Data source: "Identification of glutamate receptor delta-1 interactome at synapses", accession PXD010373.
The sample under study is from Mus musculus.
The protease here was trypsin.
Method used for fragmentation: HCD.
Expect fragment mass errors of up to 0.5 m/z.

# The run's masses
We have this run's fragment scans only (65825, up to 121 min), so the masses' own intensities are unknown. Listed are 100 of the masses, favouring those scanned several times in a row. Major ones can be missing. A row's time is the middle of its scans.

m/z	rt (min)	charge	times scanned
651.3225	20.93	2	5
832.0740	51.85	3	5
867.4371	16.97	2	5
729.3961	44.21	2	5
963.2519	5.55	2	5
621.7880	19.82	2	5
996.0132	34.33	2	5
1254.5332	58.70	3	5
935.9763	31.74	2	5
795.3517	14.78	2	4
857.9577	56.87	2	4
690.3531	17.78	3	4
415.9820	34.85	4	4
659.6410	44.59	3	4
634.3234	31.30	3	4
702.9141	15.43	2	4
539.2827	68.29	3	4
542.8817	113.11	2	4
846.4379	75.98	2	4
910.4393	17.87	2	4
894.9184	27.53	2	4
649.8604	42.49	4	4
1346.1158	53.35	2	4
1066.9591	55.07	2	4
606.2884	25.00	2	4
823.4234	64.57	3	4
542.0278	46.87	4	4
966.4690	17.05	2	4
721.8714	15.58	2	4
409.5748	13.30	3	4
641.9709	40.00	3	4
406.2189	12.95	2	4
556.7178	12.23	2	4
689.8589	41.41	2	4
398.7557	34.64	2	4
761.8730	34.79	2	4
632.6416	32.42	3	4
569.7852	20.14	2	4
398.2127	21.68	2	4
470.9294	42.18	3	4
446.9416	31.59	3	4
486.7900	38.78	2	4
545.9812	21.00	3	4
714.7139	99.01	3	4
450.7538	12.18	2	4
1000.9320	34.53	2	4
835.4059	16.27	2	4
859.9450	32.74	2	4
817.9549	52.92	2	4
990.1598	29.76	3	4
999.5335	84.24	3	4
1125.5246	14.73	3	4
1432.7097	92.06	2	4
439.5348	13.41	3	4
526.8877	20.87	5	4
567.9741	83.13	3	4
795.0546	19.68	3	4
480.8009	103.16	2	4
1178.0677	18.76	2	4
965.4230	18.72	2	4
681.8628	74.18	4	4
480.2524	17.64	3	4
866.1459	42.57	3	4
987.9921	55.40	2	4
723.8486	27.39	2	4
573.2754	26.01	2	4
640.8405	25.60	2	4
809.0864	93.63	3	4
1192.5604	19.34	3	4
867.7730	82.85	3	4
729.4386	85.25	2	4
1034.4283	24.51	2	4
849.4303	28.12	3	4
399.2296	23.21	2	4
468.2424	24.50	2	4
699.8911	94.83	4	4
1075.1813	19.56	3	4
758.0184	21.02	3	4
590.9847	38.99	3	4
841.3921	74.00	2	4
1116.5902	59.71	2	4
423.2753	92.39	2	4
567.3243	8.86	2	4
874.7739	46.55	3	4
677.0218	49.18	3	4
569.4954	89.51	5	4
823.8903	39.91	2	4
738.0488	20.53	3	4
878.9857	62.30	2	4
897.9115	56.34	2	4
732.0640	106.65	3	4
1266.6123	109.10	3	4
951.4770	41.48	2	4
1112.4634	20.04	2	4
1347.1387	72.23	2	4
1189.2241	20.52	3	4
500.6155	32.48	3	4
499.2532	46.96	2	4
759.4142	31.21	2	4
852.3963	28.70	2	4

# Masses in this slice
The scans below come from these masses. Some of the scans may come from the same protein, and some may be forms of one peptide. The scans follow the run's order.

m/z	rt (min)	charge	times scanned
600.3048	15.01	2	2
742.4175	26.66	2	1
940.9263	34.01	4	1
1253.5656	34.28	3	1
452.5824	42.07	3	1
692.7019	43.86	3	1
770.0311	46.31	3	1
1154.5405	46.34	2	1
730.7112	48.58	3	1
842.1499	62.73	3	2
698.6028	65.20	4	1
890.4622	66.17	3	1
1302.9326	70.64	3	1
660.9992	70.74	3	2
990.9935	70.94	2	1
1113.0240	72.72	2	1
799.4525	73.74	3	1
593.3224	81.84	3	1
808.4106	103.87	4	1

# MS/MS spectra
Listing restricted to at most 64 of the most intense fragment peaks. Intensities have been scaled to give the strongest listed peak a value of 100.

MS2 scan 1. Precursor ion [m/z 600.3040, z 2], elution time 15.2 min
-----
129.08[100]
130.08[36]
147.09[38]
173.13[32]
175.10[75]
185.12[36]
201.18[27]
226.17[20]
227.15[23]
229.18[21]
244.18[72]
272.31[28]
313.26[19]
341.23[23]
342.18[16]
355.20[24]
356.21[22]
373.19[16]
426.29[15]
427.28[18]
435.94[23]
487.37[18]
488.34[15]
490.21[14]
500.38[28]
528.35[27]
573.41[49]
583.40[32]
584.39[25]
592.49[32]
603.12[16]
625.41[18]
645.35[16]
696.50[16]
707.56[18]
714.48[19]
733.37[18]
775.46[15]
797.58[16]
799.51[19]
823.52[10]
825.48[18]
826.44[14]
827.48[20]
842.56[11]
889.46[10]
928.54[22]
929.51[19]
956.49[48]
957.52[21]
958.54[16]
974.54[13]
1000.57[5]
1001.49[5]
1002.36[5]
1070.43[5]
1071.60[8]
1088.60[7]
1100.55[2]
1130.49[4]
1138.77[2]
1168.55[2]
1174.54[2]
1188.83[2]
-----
Suggested sequence: QKVGPSDDTPR (confident)
From: Phosphoinositide 3-kinase regulatory subunit 4 (Pik3r4, Q8VD65)
Fragment assignments: 175.10: y1, 272.31: y2, 373.19: y3, 603.12: y5, 1071.60: y10, 827.48: b8, 928.54: b9, 355.20: y3-H2O, 229.18: a2

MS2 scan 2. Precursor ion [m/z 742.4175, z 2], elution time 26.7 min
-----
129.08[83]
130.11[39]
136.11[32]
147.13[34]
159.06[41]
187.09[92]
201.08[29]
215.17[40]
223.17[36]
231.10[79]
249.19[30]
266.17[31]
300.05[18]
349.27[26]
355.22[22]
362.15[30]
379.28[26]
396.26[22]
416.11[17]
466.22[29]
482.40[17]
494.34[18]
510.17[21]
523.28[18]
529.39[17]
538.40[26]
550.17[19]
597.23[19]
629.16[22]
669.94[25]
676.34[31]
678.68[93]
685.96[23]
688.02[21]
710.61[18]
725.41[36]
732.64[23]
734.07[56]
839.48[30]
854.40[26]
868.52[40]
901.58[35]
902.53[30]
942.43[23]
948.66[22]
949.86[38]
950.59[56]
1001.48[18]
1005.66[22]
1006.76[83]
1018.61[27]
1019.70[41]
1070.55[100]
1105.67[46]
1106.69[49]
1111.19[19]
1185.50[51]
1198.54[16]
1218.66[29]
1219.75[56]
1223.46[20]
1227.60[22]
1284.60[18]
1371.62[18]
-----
Suggested sequence: KHISPVQALSEFK (confident)
From: Catenin alpha-2 (Ctnna2, Q61301)
Fragment assignments: 147.13: y1, 510.17: y4, 1018.61: y9, 1105.67: y10, 1218.66: y11, 678.68: y12++, 266.17: b2, 379.28: b3, 466.22: b4, 129.08: y1-H2O, 1001.48: y9-NH3, 249.19: b2-NH3, 362.15: b3-NH3

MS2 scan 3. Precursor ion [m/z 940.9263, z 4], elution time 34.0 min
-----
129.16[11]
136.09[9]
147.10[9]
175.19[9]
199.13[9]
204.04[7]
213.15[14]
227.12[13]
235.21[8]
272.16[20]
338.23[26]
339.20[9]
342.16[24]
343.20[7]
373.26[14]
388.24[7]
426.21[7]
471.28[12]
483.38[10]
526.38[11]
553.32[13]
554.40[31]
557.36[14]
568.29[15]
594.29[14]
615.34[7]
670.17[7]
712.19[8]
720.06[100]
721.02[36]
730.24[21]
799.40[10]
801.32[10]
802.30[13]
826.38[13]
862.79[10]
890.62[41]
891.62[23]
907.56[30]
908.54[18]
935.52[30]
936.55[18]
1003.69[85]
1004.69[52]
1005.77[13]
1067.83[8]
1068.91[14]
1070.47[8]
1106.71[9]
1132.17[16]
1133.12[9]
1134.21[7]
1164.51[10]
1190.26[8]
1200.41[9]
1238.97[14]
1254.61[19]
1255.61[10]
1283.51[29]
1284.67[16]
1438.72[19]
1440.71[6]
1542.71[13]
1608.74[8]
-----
Suggested sequence: KLAGLAPGDDDDDPDEEPEPEDPRAPSSQSAPSPEK picked at isotope +2 (fairly confident)
From: Dehydrogenase/reductase SDR family member 13 (Dhrs13, Q5SS80)
Fragment assignments: 147.10: y1, 373.26: y3, 557.36: y5, 1438.72: y14, 720.06: y14++, 890.62: y17++, 1003.69: y19++, 1067.83: y20++, 1190.26: y22++, 1238.97: y23++, 483.38: b5, 554.40: b6, 1283.51: b13, 129.16: y1-H2O, 342.16: a4, 526.38: a6, 826.38: y8-NH3 or y23+++, 1284.67: b13 isotope

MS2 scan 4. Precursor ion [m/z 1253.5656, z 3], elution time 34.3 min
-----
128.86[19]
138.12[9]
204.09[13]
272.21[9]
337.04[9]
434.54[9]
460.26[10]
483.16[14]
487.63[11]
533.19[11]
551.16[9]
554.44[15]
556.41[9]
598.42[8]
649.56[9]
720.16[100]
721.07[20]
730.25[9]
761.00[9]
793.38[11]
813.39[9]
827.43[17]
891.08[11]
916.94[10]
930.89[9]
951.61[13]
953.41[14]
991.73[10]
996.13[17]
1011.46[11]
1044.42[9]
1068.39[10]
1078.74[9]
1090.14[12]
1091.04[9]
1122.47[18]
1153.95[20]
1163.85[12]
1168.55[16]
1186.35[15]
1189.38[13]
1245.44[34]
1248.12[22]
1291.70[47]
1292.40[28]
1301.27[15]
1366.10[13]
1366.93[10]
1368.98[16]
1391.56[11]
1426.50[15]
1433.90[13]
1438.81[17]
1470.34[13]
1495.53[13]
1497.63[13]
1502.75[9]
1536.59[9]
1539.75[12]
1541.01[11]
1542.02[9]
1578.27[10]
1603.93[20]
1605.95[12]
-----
Suggested sequence: KLAGLAPGDDDDDPDEEPEPEDPRAPSSQSAPSPEK (fairly confident)
From: Dehydrogenase/reductase SDR family member 13 (Dhrs13, Q5SS80)
Fragment assignments: 460.26: y4, 1438.81: y14, 720.16: y14++, 483.16: b5, 554.44: b6, 1168.55: b12, 1495.53: b15, 916.94: b18-H2O++, 1068.39: y20++ or b31+++

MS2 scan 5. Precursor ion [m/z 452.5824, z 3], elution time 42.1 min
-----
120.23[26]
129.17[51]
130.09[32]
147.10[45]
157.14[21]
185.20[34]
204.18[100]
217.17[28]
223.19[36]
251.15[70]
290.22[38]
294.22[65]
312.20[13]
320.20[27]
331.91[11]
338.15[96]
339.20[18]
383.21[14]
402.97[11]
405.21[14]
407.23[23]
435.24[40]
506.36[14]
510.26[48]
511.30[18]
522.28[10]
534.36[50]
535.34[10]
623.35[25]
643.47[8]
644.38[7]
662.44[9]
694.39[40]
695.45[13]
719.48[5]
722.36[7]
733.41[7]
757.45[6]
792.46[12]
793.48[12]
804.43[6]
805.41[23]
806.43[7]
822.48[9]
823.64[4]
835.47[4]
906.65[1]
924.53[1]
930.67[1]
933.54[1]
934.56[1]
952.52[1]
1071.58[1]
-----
Compared with scan 2, the neutral mass is about 128.10 Da lighter. Shared peaks include scan 2's y1 and y4. Moved by the same mass: scan 2's b3 to 251.15 (b2 here), b4 to 338.15 (b3 here).
Suggested sequence: HISPVQALSEFK (confident)
From: Catenin alpha-2 (Ctnna2, Q61301)
Fragment assignments: 147.10: y1, 294.22: y2, 510.26: y4, 623.35: y5, 312.20: y5++, 694.39: y6, 822.48: y7, 251.15: b2, 338.15: b3, 435.24: b4, 534.36: b5, 662.44: b6, 331.91: b6++, 733.41: b7, 933.54: b9, 129.17: y1-H2O, 405.21: y3-H2O, 804.43: y7-H2O, 805.41: y7-NH3, 402.97: y7-H2O++, 320.20: b3-H2O, 223.19: a2, 407.23: a4, 506.36: a5, 120.23: imm F, 511.30: y4 isotope, 535.34: b5 isotope, 695.45: y6 isotope, 806.43: y7-NH3 isotope, 823.64: y7 isotope

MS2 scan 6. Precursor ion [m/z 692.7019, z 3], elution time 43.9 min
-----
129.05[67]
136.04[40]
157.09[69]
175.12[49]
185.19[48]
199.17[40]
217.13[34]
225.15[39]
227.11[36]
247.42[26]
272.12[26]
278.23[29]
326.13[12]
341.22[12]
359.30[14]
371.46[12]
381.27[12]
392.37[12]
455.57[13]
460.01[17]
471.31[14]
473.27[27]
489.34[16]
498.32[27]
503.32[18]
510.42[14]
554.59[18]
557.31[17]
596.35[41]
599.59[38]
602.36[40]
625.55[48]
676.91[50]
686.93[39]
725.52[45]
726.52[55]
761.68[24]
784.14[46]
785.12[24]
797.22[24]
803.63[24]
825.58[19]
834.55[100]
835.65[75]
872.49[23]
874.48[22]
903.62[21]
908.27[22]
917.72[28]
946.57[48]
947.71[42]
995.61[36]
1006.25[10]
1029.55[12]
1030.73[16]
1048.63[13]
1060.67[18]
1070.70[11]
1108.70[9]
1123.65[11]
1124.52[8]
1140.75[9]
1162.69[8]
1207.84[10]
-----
Suggested sequence: AISHTDVFVSTPVLDRYR (confident)
From: Protein shisa-6 (Shisa6, Q3UH99)
Fragment assignments: 175.12: y1, 460.01: y7++, 676.91: y11++, 726.52: y12++, 784.14: y13++, 834.55: y14++, 602.36: y15+++, 946.57: y16++, 185.19: b2, 272.12: b3, 825.58: y14-H2O++, 725.52: b14-H2O++, 381.27: a4, 157.09: a2 or y1-H2O, 510.42: b5 or y8++, 625.55: b6 or y16-H2O+++, 686.93: parent-H2O+++, 136.04: imm Y

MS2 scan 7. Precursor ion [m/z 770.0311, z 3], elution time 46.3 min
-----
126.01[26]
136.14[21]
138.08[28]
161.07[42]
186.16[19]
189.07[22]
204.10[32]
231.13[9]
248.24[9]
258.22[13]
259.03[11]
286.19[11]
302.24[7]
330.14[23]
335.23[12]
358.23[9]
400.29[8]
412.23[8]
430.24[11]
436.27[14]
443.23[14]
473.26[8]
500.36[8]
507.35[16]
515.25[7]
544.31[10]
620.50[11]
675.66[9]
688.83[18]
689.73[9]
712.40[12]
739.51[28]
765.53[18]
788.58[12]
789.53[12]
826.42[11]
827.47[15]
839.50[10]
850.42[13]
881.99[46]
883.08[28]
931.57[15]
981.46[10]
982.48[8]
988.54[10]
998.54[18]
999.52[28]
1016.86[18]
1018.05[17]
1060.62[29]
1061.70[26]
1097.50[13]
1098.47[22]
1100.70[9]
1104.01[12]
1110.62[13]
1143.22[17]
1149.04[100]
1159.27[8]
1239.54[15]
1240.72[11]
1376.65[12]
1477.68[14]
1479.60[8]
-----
Suggested sequence: TSSGNVWVTHEEMETLATSTK (confident)
From: Liprin-alpha 4 (Ppfia4, B8QI36)
Fragment assignments: 248.24: y2, 335.23: y3, 436.27: y4, 507.35: y5, 850.42: y8, 981.46: y9, 1110.62: y10, 1239.54: y11, 1376.65: y12, 688.83: y12++, 1477.68: y13, 739.51: y13++, 881.99: y15++, 931.57: y16++, 988.54: y17++, 1016.86: y18++, 1060.62: y19++, 1104.01: y20++, 189.07: b2, 231.13: y2-NH3, 430.24: b5-NH3, 161.07: a2, 620.50: y11++ or y6, 1240.72: y11 isotope

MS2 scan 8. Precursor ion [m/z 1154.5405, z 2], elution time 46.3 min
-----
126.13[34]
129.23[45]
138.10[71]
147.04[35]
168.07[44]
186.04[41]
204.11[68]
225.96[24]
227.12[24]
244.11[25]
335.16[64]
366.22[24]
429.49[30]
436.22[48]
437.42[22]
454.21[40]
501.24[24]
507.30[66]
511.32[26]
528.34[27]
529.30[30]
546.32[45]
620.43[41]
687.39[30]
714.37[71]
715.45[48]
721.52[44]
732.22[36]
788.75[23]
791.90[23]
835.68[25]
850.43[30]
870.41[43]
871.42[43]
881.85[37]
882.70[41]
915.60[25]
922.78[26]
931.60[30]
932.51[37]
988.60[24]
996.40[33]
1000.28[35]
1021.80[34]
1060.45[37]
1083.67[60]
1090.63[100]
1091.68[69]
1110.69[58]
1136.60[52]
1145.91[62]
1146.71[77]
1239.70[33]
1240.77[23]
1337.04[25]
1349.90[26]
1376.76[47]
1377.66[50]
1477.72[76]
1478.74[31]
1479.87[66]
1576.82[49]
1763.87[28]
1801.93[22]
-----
Same neutral mass as scan 7, in a different charge state and at about the same time. Recurring here: scan 7's y5, y8, y10, y11, y12, y13, y16++ and y17++.
Suggested sequence: TSSGNVWVTHEEMETLATSTK (confident)
From: Liprin-alpha 4 (Ppfia4, B8QI36)
Fragment assignments: 147.04: y1, 335.16: y3, 436.22: y4, 507.30: y5, 620.43: y6, 721.52: y7, 850.43: y8, 1110.69: y10, 1239.70: y11, 1376.76: y12, 1477.72: y13, 1576.82: y14, 788.75: y14++, 931.60: y16++, 988.60: y17++, 546.32: b6, 932.51: b9, 1801.93: b16, 129.23: y1-H2O, 922.78: y16-H2O++, 528.34: b6-H2O, 529.30: b6-NH3, 714.37: b7-H2O, 915.60: b9-NH3, 1145.91: parent-H2O++, 1240.77: y11 isotope, 1377.66: y12 isotope, 1478.74: y13 isotope

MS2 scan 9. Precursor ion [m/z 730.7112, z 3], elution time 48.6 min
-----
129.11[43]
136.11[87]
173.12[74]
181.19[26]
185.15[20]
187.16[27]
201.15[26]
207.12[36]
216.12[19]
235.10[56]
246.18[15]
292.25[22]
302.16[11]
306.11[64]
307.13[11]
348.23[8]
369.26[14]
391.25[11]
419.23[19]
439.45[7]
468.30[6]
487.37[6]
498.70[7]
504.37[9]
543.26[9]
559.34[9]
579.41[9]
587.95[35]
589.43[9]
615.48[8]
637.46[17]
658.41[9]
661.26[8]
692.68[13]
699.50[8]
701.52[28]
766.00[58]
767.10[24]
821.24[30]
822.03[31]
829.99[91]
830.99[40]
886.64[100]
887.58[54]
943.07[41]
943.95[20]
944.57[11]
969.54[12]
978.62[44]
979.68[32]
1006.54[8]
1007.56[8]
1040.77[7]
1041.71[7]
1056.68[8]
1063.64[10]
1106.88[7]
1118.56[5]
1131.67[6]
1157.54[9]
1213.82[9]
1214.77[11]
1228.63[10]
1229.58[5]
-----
Suggested sequence: AYALLQEQVGGTLDAEREAR (confident)
From: Janus kinase and microtubule-interacting protein 1 (Jakmip1, Q8BVL9)
Fragment assignments: 246.18: y2, 559.34: y10++, 587.95: y11++, 637.46: y12++, 701.52: y13++, 468.30: y13+++, 829.99: y15++, 886.64: y16++, 943.07: y17++, 978.62: y18++, 235.10: b2, 306.11: b3, 419.23: b4, 1157.54: y11-NH3, 969.54: y18-H2O++, 1056.68: b10-NH3, 207.12: a2, 391.25: a4, 504.37: a5, 766.00: y14++ or b15++, 136.11: imm Y

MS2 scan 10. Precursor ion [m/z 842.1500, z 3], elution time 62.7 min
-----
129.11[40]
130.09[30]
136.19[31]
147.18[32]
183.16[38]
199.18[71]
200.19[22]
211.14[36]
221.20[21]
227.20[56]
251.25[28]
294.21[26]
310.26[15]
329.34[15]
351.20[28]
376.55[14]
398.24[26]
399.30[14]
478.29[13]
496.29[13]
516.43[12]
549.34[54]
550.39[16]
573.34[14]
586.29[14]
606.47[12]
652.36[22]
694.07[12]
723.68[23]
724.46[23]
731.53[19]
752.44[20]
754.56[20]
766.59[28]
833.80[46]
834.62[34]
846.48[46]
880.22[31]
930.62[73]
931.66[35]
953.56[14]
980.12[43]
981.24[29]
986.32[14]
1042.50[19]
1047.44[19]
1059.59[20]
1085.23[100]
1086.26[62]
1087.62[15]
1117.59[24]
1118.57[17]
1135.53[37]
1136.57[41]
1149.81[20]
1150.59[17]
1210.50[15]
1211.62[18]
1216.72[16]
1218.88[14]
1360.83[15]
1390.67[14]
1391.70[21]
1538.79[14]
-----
Suggested sequence: LLEPLVTQVTTLVNTSNKGPSGKK (fairly confident)
From: Catenin alpha-2 (Ctnna2, Q61301)
Fragment assignments: 147.18: y1, 516.43: y5, 573.34: y6, 351.20: y7++, 1117.59: y11, 1216.72: y12, 880.22: y17++, 930.62: y18++, 980.12: y19++, 1085.23: y21++, 1149.81: y22++, 227.20: b2, 129.11: y1-H2O, 752.44: b14-H2O++, 846.48: b16-H2O++, 199.18: a2, 766.59: b7 or y15++, 1118.57: y11 isotope

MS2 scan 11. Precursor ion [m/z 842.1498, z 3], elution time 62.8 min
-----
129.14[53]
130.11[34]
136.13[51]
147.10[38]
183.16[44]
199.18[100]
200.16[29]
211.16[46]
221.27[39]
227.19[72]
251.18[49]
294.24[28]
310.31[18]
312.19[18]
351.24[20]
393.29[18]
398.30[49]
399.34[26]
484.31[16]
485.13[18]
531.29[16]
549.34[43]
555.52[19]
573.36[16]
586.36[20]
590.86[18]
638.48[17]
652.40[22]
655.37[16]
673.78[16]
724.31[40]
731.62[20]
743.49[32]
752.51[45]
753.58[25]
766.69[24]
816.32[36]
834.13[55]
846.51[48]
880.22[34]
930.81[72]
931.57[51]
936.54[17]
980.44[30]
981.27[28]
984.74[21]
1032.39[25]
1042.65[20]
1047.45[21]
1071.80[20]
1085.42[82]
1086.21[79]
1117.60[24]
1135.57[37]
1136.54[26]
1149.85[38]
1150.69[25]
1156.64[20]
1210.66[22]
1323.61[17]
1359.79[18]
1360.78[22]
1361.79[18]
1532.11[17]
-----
The same precursor as scan 10 and at about the same time. Shared peaks include scan 10's y6, y7++, y11, y17++, y18++, y19++, y21++ and y22++.
Suggested sequence: LLEPLVTQVTTLVNTSNKGPSGKK (fairly confident)
From: Catenin alpha-2 (Ctnna2, Q61301)
Fragment assignments: 147.10: y1, 573.36: y6, 351.24: y7++, 1117.60: y11, 816.32: y16++, 880.22: y17++, 930.81: y18++, 980.44: y19++, 1085.42: y21++, 1149.85: y22++, 227.19: b2, 655.37: b12++, 129.14: y1-H2O, 752.51: b14-H2O++, 846.51: b16-H2O++, 199.18: a2, 766.69: y15++ or b7

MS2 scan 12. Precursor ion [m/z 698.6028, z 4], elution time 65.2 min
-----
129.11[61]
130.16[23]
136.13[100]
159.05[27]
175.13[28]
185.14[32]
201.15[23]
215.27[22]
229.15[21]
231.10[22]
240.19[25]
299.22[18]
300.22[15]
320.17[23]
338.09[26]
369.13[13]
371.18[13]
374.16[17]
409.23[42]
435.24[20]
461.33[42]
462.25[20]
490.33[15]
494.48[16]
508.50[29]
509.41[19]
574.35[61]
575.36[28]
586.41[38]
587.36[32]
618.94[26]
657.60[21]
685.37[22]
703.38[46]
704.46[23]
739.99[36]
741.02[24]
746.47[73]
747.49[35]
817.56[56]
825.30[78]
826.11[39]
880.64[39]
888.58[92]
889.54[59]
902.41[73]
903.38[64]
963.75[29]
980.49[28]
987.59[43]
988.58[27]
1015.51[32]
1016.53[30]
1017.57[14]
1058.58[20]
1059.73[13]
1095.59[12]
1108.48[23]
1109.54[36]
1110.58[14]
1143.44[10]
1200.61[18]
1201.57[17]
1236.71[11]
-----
Suggested sequence: DDTGRVEELQGLLEKQNYELSQAR (confident)
From: Liprin-alpha 4 (Ppfia4, B8QI36)
Fragment assignments: 175.13: y1, 374.16: y3, 461.33: y4, 574.35: y5, 703.38: y6, 980.49: y8, 1108.48: y9, 1236.71: y10, 618.94: y10++, 739.99: y12++, 825.30: y14++, 231.10: b2, 902.41: b8, 1015.51: b9, 508.50: b9++, 1143.44: b10, 1200.61: b11, 657.60: b12++, 963.75: b17++, 1109.54: b19++, 229.15: y2-NH3, 685.37: y6-H2O, 371.18: b4-H2O, 136.13: imm Y, 575.36: y5 isotope, 704.46: y6 isotope

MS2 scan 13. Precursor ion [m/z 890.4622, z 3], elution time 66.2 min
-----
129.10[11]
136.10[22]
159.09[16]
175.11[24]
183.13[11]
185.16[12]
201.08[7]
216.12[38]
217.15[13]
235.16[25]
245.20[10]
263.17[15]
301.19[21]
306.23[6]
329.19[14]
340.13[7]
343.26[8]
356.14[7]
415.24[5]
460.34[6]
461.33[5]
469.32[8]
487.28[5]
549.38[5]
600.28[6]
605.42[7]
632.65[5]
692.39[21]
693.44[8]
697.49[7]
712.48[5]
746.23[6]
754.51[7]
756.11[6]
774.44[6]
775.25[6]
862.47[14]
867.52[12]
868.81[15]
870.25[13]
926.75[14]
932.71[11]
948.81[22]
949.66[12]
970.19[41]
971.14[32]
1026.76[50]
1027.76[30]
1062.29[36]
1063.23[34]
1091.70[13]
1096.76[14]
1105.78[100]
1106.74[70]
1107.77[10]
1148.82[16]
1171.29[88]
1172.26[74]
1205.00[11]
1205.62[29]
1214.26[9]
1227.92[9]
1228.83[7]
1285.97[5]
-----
Suggested sequence: SGAIMSALSDTEIQREIGISNALHR (fairly confident)
From: Liprin-alpha 4 (Ppfia4, B8QI36)
Fragment assignments: 175.11: y1, 867.52: y8, 868.81: y15++, 926.75: y16++, 970.19: y17++, 1026.76: y18++, 1062.29: y19++, 1105.78: y20++, 1171.29: y21++, 1227.92: y22++, 216.12: b3, 329.19: b4, 460.34: b5, 1091.70: y10-H2O, 1096.76: y20-H2O++, 600.28: b7-H2O, 301.19: a4

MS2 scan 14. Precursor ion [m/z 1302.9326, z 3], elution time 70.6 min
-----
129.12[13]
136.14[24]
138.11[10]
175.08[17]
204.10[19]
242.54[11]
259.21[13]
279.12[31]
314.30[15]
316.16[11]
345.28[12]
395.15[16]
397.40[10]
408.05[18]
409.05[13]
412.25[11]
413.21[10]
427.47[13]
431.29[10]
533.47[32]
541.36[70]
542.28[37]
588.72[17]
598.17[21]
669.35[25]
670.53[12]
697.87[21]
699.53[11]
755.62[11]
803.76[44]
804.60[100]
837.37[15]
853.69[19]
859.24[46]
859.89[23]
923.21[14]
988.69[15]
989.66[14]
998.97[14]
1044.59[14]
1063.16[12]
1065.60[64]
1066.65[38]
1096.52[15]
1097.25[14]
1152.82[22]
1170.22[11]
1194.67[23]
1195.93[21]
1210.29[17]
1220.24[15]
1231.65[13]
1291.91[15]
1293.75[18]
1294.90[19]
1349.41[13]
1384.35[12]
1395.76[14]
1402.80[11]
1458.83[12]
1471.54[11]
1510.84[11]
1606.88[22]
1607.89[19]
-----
Suggested sequence: YDEEGGGEEDQDYDLSQLQQPDTVEPDAIKPVGIR picked at isotope +1 (fairly confident)
From: Cadherin-2 (Cdh2, P15116)
Fragment assignments: 175.08: y1, 345.28: y3, 541.36: y5, 669.35: y6, 853.69: y8, 427.47: y8++, 1065.60: y10, 533.47: y10++, 1194.67: y11, 1293.75: y12, 697.87: y13++, 755.62: y14++, 1606.88: y15, 803.76: y15++, 988.69: y18++, 1096.52: y20++, 1152.82: y21++, 1210.29: y22++, 1291.91: y23++, 1349.41: y24++, 279.12: b2, 408.05: b3, 837.37: b8, 923.21: y17-H2O++, 670.53: y6 isotope, 1066.65: y10 isotope, 1607.89: y15 isotope

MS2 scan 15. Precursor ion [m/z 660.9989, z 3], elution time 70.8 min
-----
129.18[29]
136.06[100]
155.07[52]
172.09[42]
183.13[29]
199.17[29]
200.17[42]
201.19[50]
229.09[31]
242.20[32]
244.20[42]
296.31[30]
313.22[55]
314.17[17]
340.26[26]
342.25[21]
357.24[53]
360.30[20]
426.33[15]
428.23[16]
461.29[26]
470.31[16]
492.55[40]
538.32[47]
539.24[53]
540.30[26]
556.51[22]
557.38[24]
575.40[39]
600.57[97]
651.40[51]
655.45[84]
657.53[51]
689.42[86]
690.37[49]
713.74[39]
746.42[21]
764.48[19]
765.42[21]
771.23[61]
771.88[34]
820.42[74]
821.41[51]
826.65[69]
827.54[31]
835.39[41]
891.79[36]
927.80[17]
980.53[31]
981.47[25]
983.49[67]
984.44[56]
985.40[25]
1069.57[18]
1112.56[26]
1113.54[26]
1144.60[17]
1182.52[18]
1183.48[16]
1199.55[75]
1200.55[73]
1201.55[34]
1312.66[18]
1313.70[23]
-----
Suggested sequence: QALQDLLSEYMNNTGRK (confident)
From: Catenin alpha-2 (Ctnna2, Q61301)
Fragment assignments: 360.30: y3, 461.29: y4, 575.40: y5, 689.42: y6, 820.42: y7, 983.49: y8, 492.55: y8++, 1112.56: y9, 1199.55: y10, 600.57: y10++, 1312.66: y11, 713.74: y12++, 771.23: y13++, 835.39: y14++, 891.79: y15++, 200.17: b2, 313.22: b3, 129.18: y1-H2O, 342.25: y3-H2O, 1182.52: y10-NH3, 183.13: b2-NH3, 538.32: b5-H2O, 539.24: b5-NH3, 651.40: b6-H2O, 764.48: b7-H2O, 765.42: b7-NH3, 426.33: b8-H2O++, 1144.60: b10-NH3, 172.09: a2, 136.06: imm Y, 690.37: y6 isotope, 821.41: y7 isotope, 1183.48: y10-NH3 isotope

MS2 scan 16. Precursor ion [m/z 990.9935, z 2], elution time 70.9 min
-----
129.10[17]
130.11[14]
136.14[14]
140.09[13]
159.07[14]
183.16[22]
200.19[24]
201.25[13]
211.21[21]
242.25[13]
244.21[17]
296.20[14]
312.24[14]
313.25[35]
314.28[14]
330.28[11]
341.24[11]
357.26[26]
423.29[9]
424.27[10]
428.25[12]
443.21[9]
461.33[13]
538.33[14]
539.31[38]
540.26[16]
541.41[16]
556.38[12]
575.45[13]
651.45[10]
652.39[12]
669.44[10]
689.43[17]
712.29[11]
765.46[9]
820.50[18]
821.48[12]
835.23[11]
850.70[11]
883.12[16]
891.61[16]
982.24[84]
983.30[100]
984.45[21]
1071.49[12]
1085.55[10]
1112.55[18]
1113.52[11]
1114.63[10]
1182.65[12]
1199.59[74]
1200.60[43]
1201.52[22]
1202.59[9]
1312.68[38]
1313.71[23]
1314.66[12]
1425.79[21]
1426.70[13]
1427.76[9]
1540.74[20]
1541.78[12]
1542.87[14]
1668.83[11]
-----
The same neutral mass as scan 15, at another charge and at about the same time. The peaks in common include that scan's y5, y6, y7, y9, y10, y11, y14++ and y15++.
Suggested sequence: QALQDLLSEYMNNTGRK (confident)
From: Catenin alpha-2 (Ctnna2, Q61301)
Fragment assignments: 461.33: y4, 575.45: y5, 689.43: y6, 820.50: y7, 1112.55: y9, 1199.59: y10, 1312.68: y11, 1425.79: y12, 1540.74: y13, 1668.83: y14, 835.23: y14++, 891.61: y15++, 200.19: b2, 313.25: b3, 556.38: b5, 669.44: b6, 129.10: y1-H2O, 183.16: b2-NH3, 296.20: b3-NH3, 423.29: b4-H2O, 424.27: b4-NH3, 538.33: b5-H2O, 539.31: b5-NH3, 651.45: b6-H2O, 652.39: b6-NH3, 765.46: b7-NH3, 982.24: parent-H2O++, 136.14: imm Y, 540.26: b5-NH3 isotope, 1113.52: y9 isotope, 1200.60: y10 isotope, 1313.71: y11 isotope, 1426.70: y12 isotope, 1541.78: y13 isotope

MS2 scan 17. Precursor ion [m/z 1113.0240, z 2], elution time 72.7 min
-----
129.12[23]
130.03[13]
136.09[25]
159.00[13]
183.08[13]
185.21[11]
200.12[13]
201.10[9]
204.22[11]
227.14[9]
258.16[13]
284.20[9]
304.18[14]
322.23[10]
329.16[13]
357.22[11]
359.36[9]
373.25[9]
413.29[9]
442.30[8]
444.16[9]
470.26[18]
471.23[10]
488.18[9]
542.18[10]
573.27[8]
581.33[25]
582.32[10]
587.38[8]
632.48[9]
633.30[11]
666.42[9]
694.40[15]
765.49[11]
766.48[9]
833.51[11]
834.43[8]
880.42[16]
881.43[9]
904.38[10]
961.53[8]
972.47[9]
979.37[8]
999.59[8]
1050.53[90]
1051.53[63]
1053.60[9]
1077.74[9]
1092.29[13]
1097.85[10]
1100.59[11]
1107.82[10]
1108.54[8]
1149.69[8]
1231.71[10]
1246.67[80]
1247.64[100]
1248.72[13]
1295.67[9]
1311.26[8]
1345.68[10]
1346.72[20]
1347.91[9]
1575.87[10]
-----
Suggested sequence: YSAAQEDDVPVPGMAISFEAK (fairly confident)
From: Voltage-dependent L-type calcium channel subunit beta-2 (Cacnb2, Q8CC27)
Fragment assignments: 581.33: y5, 694.40: y6, 765.49: y7, 1050.53: y10, 1149.69: y11, 1246.67: y12, 1345.68: y13, 1575.87: y15, 322.23: b3, 880.42: b8, 979.37: b9, 129.12: y1-H2O, 200.12: y2-H2O, 329.16: y3-H2O, 304.18: b3-H2O, 633.30: b6-NH3, 582.32: y5 isotope, 881.43: b8 isotope, 1051.53: y10 isotope

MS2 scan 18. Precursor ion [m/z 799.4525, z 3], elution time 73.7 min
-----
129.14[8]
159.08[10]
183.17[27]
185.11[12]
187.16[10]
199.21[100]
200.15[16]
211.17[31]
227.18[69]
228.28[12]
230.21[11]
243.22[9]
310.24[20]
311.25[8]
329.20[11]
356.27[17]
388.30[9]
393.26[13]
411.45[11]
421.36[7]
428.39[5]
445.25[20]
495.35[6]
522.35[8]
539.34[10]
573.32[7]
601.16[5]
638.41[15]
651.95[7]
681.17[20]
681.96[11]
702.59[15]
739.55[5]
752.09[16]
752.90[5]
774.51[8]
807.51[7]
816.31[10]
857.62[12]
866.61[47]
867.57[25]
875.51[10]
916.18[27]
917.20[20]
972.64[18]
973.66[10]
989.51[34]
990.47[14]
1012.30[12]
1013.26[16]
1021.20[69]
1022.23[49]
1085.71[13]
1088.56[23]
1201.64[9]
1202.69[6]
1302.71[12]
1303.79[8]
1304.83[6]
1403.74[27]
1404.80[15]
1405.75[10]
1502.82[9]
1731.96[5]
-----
Compared with scan 11, the neutral mass is about 128.09 Da lighter. Shared peaks include that scan's b2. Moved by the same mass, divided by the ion's charge: scan 11's y6 to 445.25 (y5 here), y11 to 989.51 (y10 here), y16++ to 752.09 (y15++ here), y17++ to 816.31 (y16++ here), y18++ to 866.61 (y17++ here).
Suggested sequence: LLEPLVTQVTTLVNTSNKGPSGK (confident)
From: Catenin alpha-2 (Ctnna2, Q61301)
Fragment assignments: 388.30: y4, 445.25: y5, 573.32: y6, 774.51: y8, 875.51: y9, 989.51: y10, 495.35: y10++, 1088.56: y11, 1201.64: y12, 601.16: y12++, 1302.71: y13, 651.95: y13++, 1403.74: y14, 702.59: y14++, 1502.82: y15, 752.09: y15++, 816.31: y16++, 1731.96: y17, 866.61: y17++, 916.18: y18++, 972.64: y19++, 1021.20: y20++, 681.17: y20+++, 1085.71: y21++, 227.18: b2, 356.27: b3, 129.14: y1-H2O, 187.16: y2-NH3, 857.62: y17-H2O++, 1012.30: y20-H2O++, 199.21: a2, 990.47: y10 isotope, 1202.69: y12 isotope, 1303.79: y13 isotope, 1404.80: y14 isotope

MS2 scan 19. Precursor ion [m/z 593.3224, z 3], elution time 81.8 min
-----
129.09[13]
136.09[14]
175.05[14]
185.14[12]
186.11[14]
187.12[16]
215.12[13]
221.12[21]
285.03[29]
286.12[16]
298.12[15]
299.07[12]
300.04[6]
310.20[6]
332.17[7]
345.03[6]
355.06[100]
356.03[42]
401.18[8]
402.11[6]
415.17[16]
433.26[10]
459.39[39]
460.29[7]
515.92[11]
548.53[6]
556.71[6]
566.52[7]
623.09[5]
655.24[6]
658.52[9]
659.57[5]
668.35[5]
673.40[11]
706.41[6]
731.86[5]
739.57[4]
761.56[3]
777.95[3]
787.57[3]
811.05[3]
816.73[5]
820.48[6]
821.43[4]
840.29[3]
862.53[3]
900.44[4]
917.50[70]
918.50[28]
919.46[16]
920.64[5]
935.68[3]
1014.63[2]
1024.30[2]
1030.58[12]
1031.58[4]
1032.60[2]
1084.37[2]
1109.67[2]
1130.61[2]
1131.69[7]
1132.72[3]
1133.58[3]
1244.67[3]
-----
Suggested sequence: DSIFALTLPFSGEKPR (confident)
From: Semaphorin-4F (Sema4f, Q9Z123)
Fragment assignments: 673.40: y6, 820.48: y7, 917.50: y8, 459.39: y8++, 1030.58: y9, 515.92: y9++, 1131.69: y10, 566.52: y10++, 1244.67: y11, 623.09: y11++, 658.52: y12++, 731.86: y13++, 900.44: y8-NH3, 185.14: b2-H2O, 298.12: b3-H2O, 175.05: y1 or a2, 821.43: y7 isotope, 918.50: y8 isotope, 1031.58: y9 isotope, 1132.72: y10 isotope

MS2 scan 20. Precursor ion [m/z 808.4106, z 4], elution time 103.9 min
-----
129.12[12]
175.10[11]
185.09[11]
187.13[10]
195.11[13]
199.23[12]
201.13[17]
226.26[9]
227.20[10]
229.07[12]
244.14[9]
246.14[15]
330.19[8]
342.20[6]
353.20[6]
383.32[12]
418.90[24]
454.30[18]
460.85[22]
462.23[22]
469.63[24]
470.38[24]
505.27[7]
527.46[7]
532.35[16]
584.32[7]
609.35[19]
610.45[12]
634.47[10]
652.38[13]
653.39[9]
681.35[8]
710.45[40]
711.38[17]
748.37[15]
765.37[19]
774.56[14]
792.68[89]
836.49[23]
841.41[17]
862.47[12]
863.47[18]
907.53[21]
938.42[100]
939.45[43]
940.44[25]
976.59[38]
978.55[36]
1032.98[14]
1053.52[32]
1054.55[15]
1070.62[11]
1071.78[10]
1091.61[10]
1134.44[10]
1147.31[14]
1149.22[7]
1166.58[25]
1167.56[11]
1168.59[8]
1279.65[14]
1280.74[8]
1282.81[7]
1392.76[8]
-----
Suggested sequence: GHTGIGELAAALNEFDNKIILDPMTFSEAR (confident)
From: Catenin alpha-2 (Ctnna2, Q61301)
Fragment assignments: 175.10: y1, 246.14: y2, 462.23: y4, 609.35: y5, 710.45: y6, 841.41: y7, 938.42: y8, 1053.52: y9, 527.46: y9++, 1166.58: y10, 1279.65: y11, 1392.76: y12, 1070.62: y18++, 195.11: b2, 353.20: b4, 652.38: b7, 383.32: b8++, 836.49: b9, 418.90: b9++, 907.53: b10, 454.30: b10++, 978.55: b11, 1091.61: b12, 976.59: b19++, 1032.98: b20++, 1147.31: b22++, 505.27: b6-H2O, 765.37: b8 or b22+++, 711.38: y6 isotope, 939.45: y8 isotope, 1054.55: y9 isotope, 1167.56: y10 isotope, 1280.74: y11 isotope

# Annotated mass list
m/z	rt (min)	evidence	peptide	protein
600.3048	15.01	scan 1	QKVGPSDDTPR	Pik3r4
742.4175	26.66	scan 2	KHISPVQALSEFK	Ctnna2
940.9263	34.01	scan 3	KLAGLAPGDDDDDPDEEPEPEDPRAPSSQSAPSPEK picked at isotope +2	Dhrs13
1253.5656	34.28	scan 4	KLAGLAPGDDDDDPDEEPEPEDPRAPSSQSAPSPEK	Dhrs13
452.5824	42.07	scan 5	HISPVQALSEFK	Ctnna2
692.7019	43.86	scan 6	AISHTDVFVSTPVLDRYR	Shisa6
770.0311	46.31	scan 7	TSSGNVWVTHEEMETLATSTK	Ppfia4
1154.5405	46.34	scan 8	TSSGNVWVTHEEMETLATSTK	Ppfia4
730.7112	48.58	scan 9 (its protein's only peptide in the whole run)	AYALLQEQVGGTLDAEREAR	Jakmip1 (rests on one peptide)
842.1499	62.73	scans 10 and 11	LLEPLVTQVTTLVNTSNKGPSGKK	Ctnna2
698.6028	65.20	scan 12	DDTGRVEELQGLLEKQNYELSQAR	Ppfia4
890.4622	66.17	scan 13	SGAIMSALSDTEIQREIGISNALHR	Ppfia4
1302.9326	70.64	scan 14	YDEEGGGEEDQDYDLSQLQQPDTVEPDAIKPVGIR picked at isotope +1	Cdh2
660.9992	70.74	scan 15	QALQDLLSEYMNNTGRK	Ctnna2
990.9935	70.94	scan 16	QALQDLLSEYMNNTGRK	Ctnna2
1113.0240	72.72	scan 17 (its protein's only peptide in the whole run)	YSAAQEDDVPVPGMAISFEAK	Cacnb2 (rests on one peptide)
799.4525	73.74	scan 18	LLEPLVTQVTTLVNTSNKGPSGK	Ctnna2
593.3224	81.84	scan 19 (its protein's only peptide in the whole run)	DSIFALTLPFSGEKPR	Sema4f (rests on one peptide)
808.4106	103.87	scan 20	GHTGIGELAAALNEFDNKIILDPMTFSEAR	Ctnna2

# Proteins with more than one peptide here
- Scans 2, 5, 10, 11, 15, 16, 18 and 20: 6 peptides of Catenin alpha-2 (Ctnna2, Q61301). These scans cover residues 27-50, 269-298, 340-356 and 936-948 of its 953 residues.
- Scans 7, 8, 12 and 13: 3 peptides of Liprin-alpha 4 (Ppfia4, B8QI36). These scans cover residues 223-246, 858-882 and 906-926 of its 1187 residues.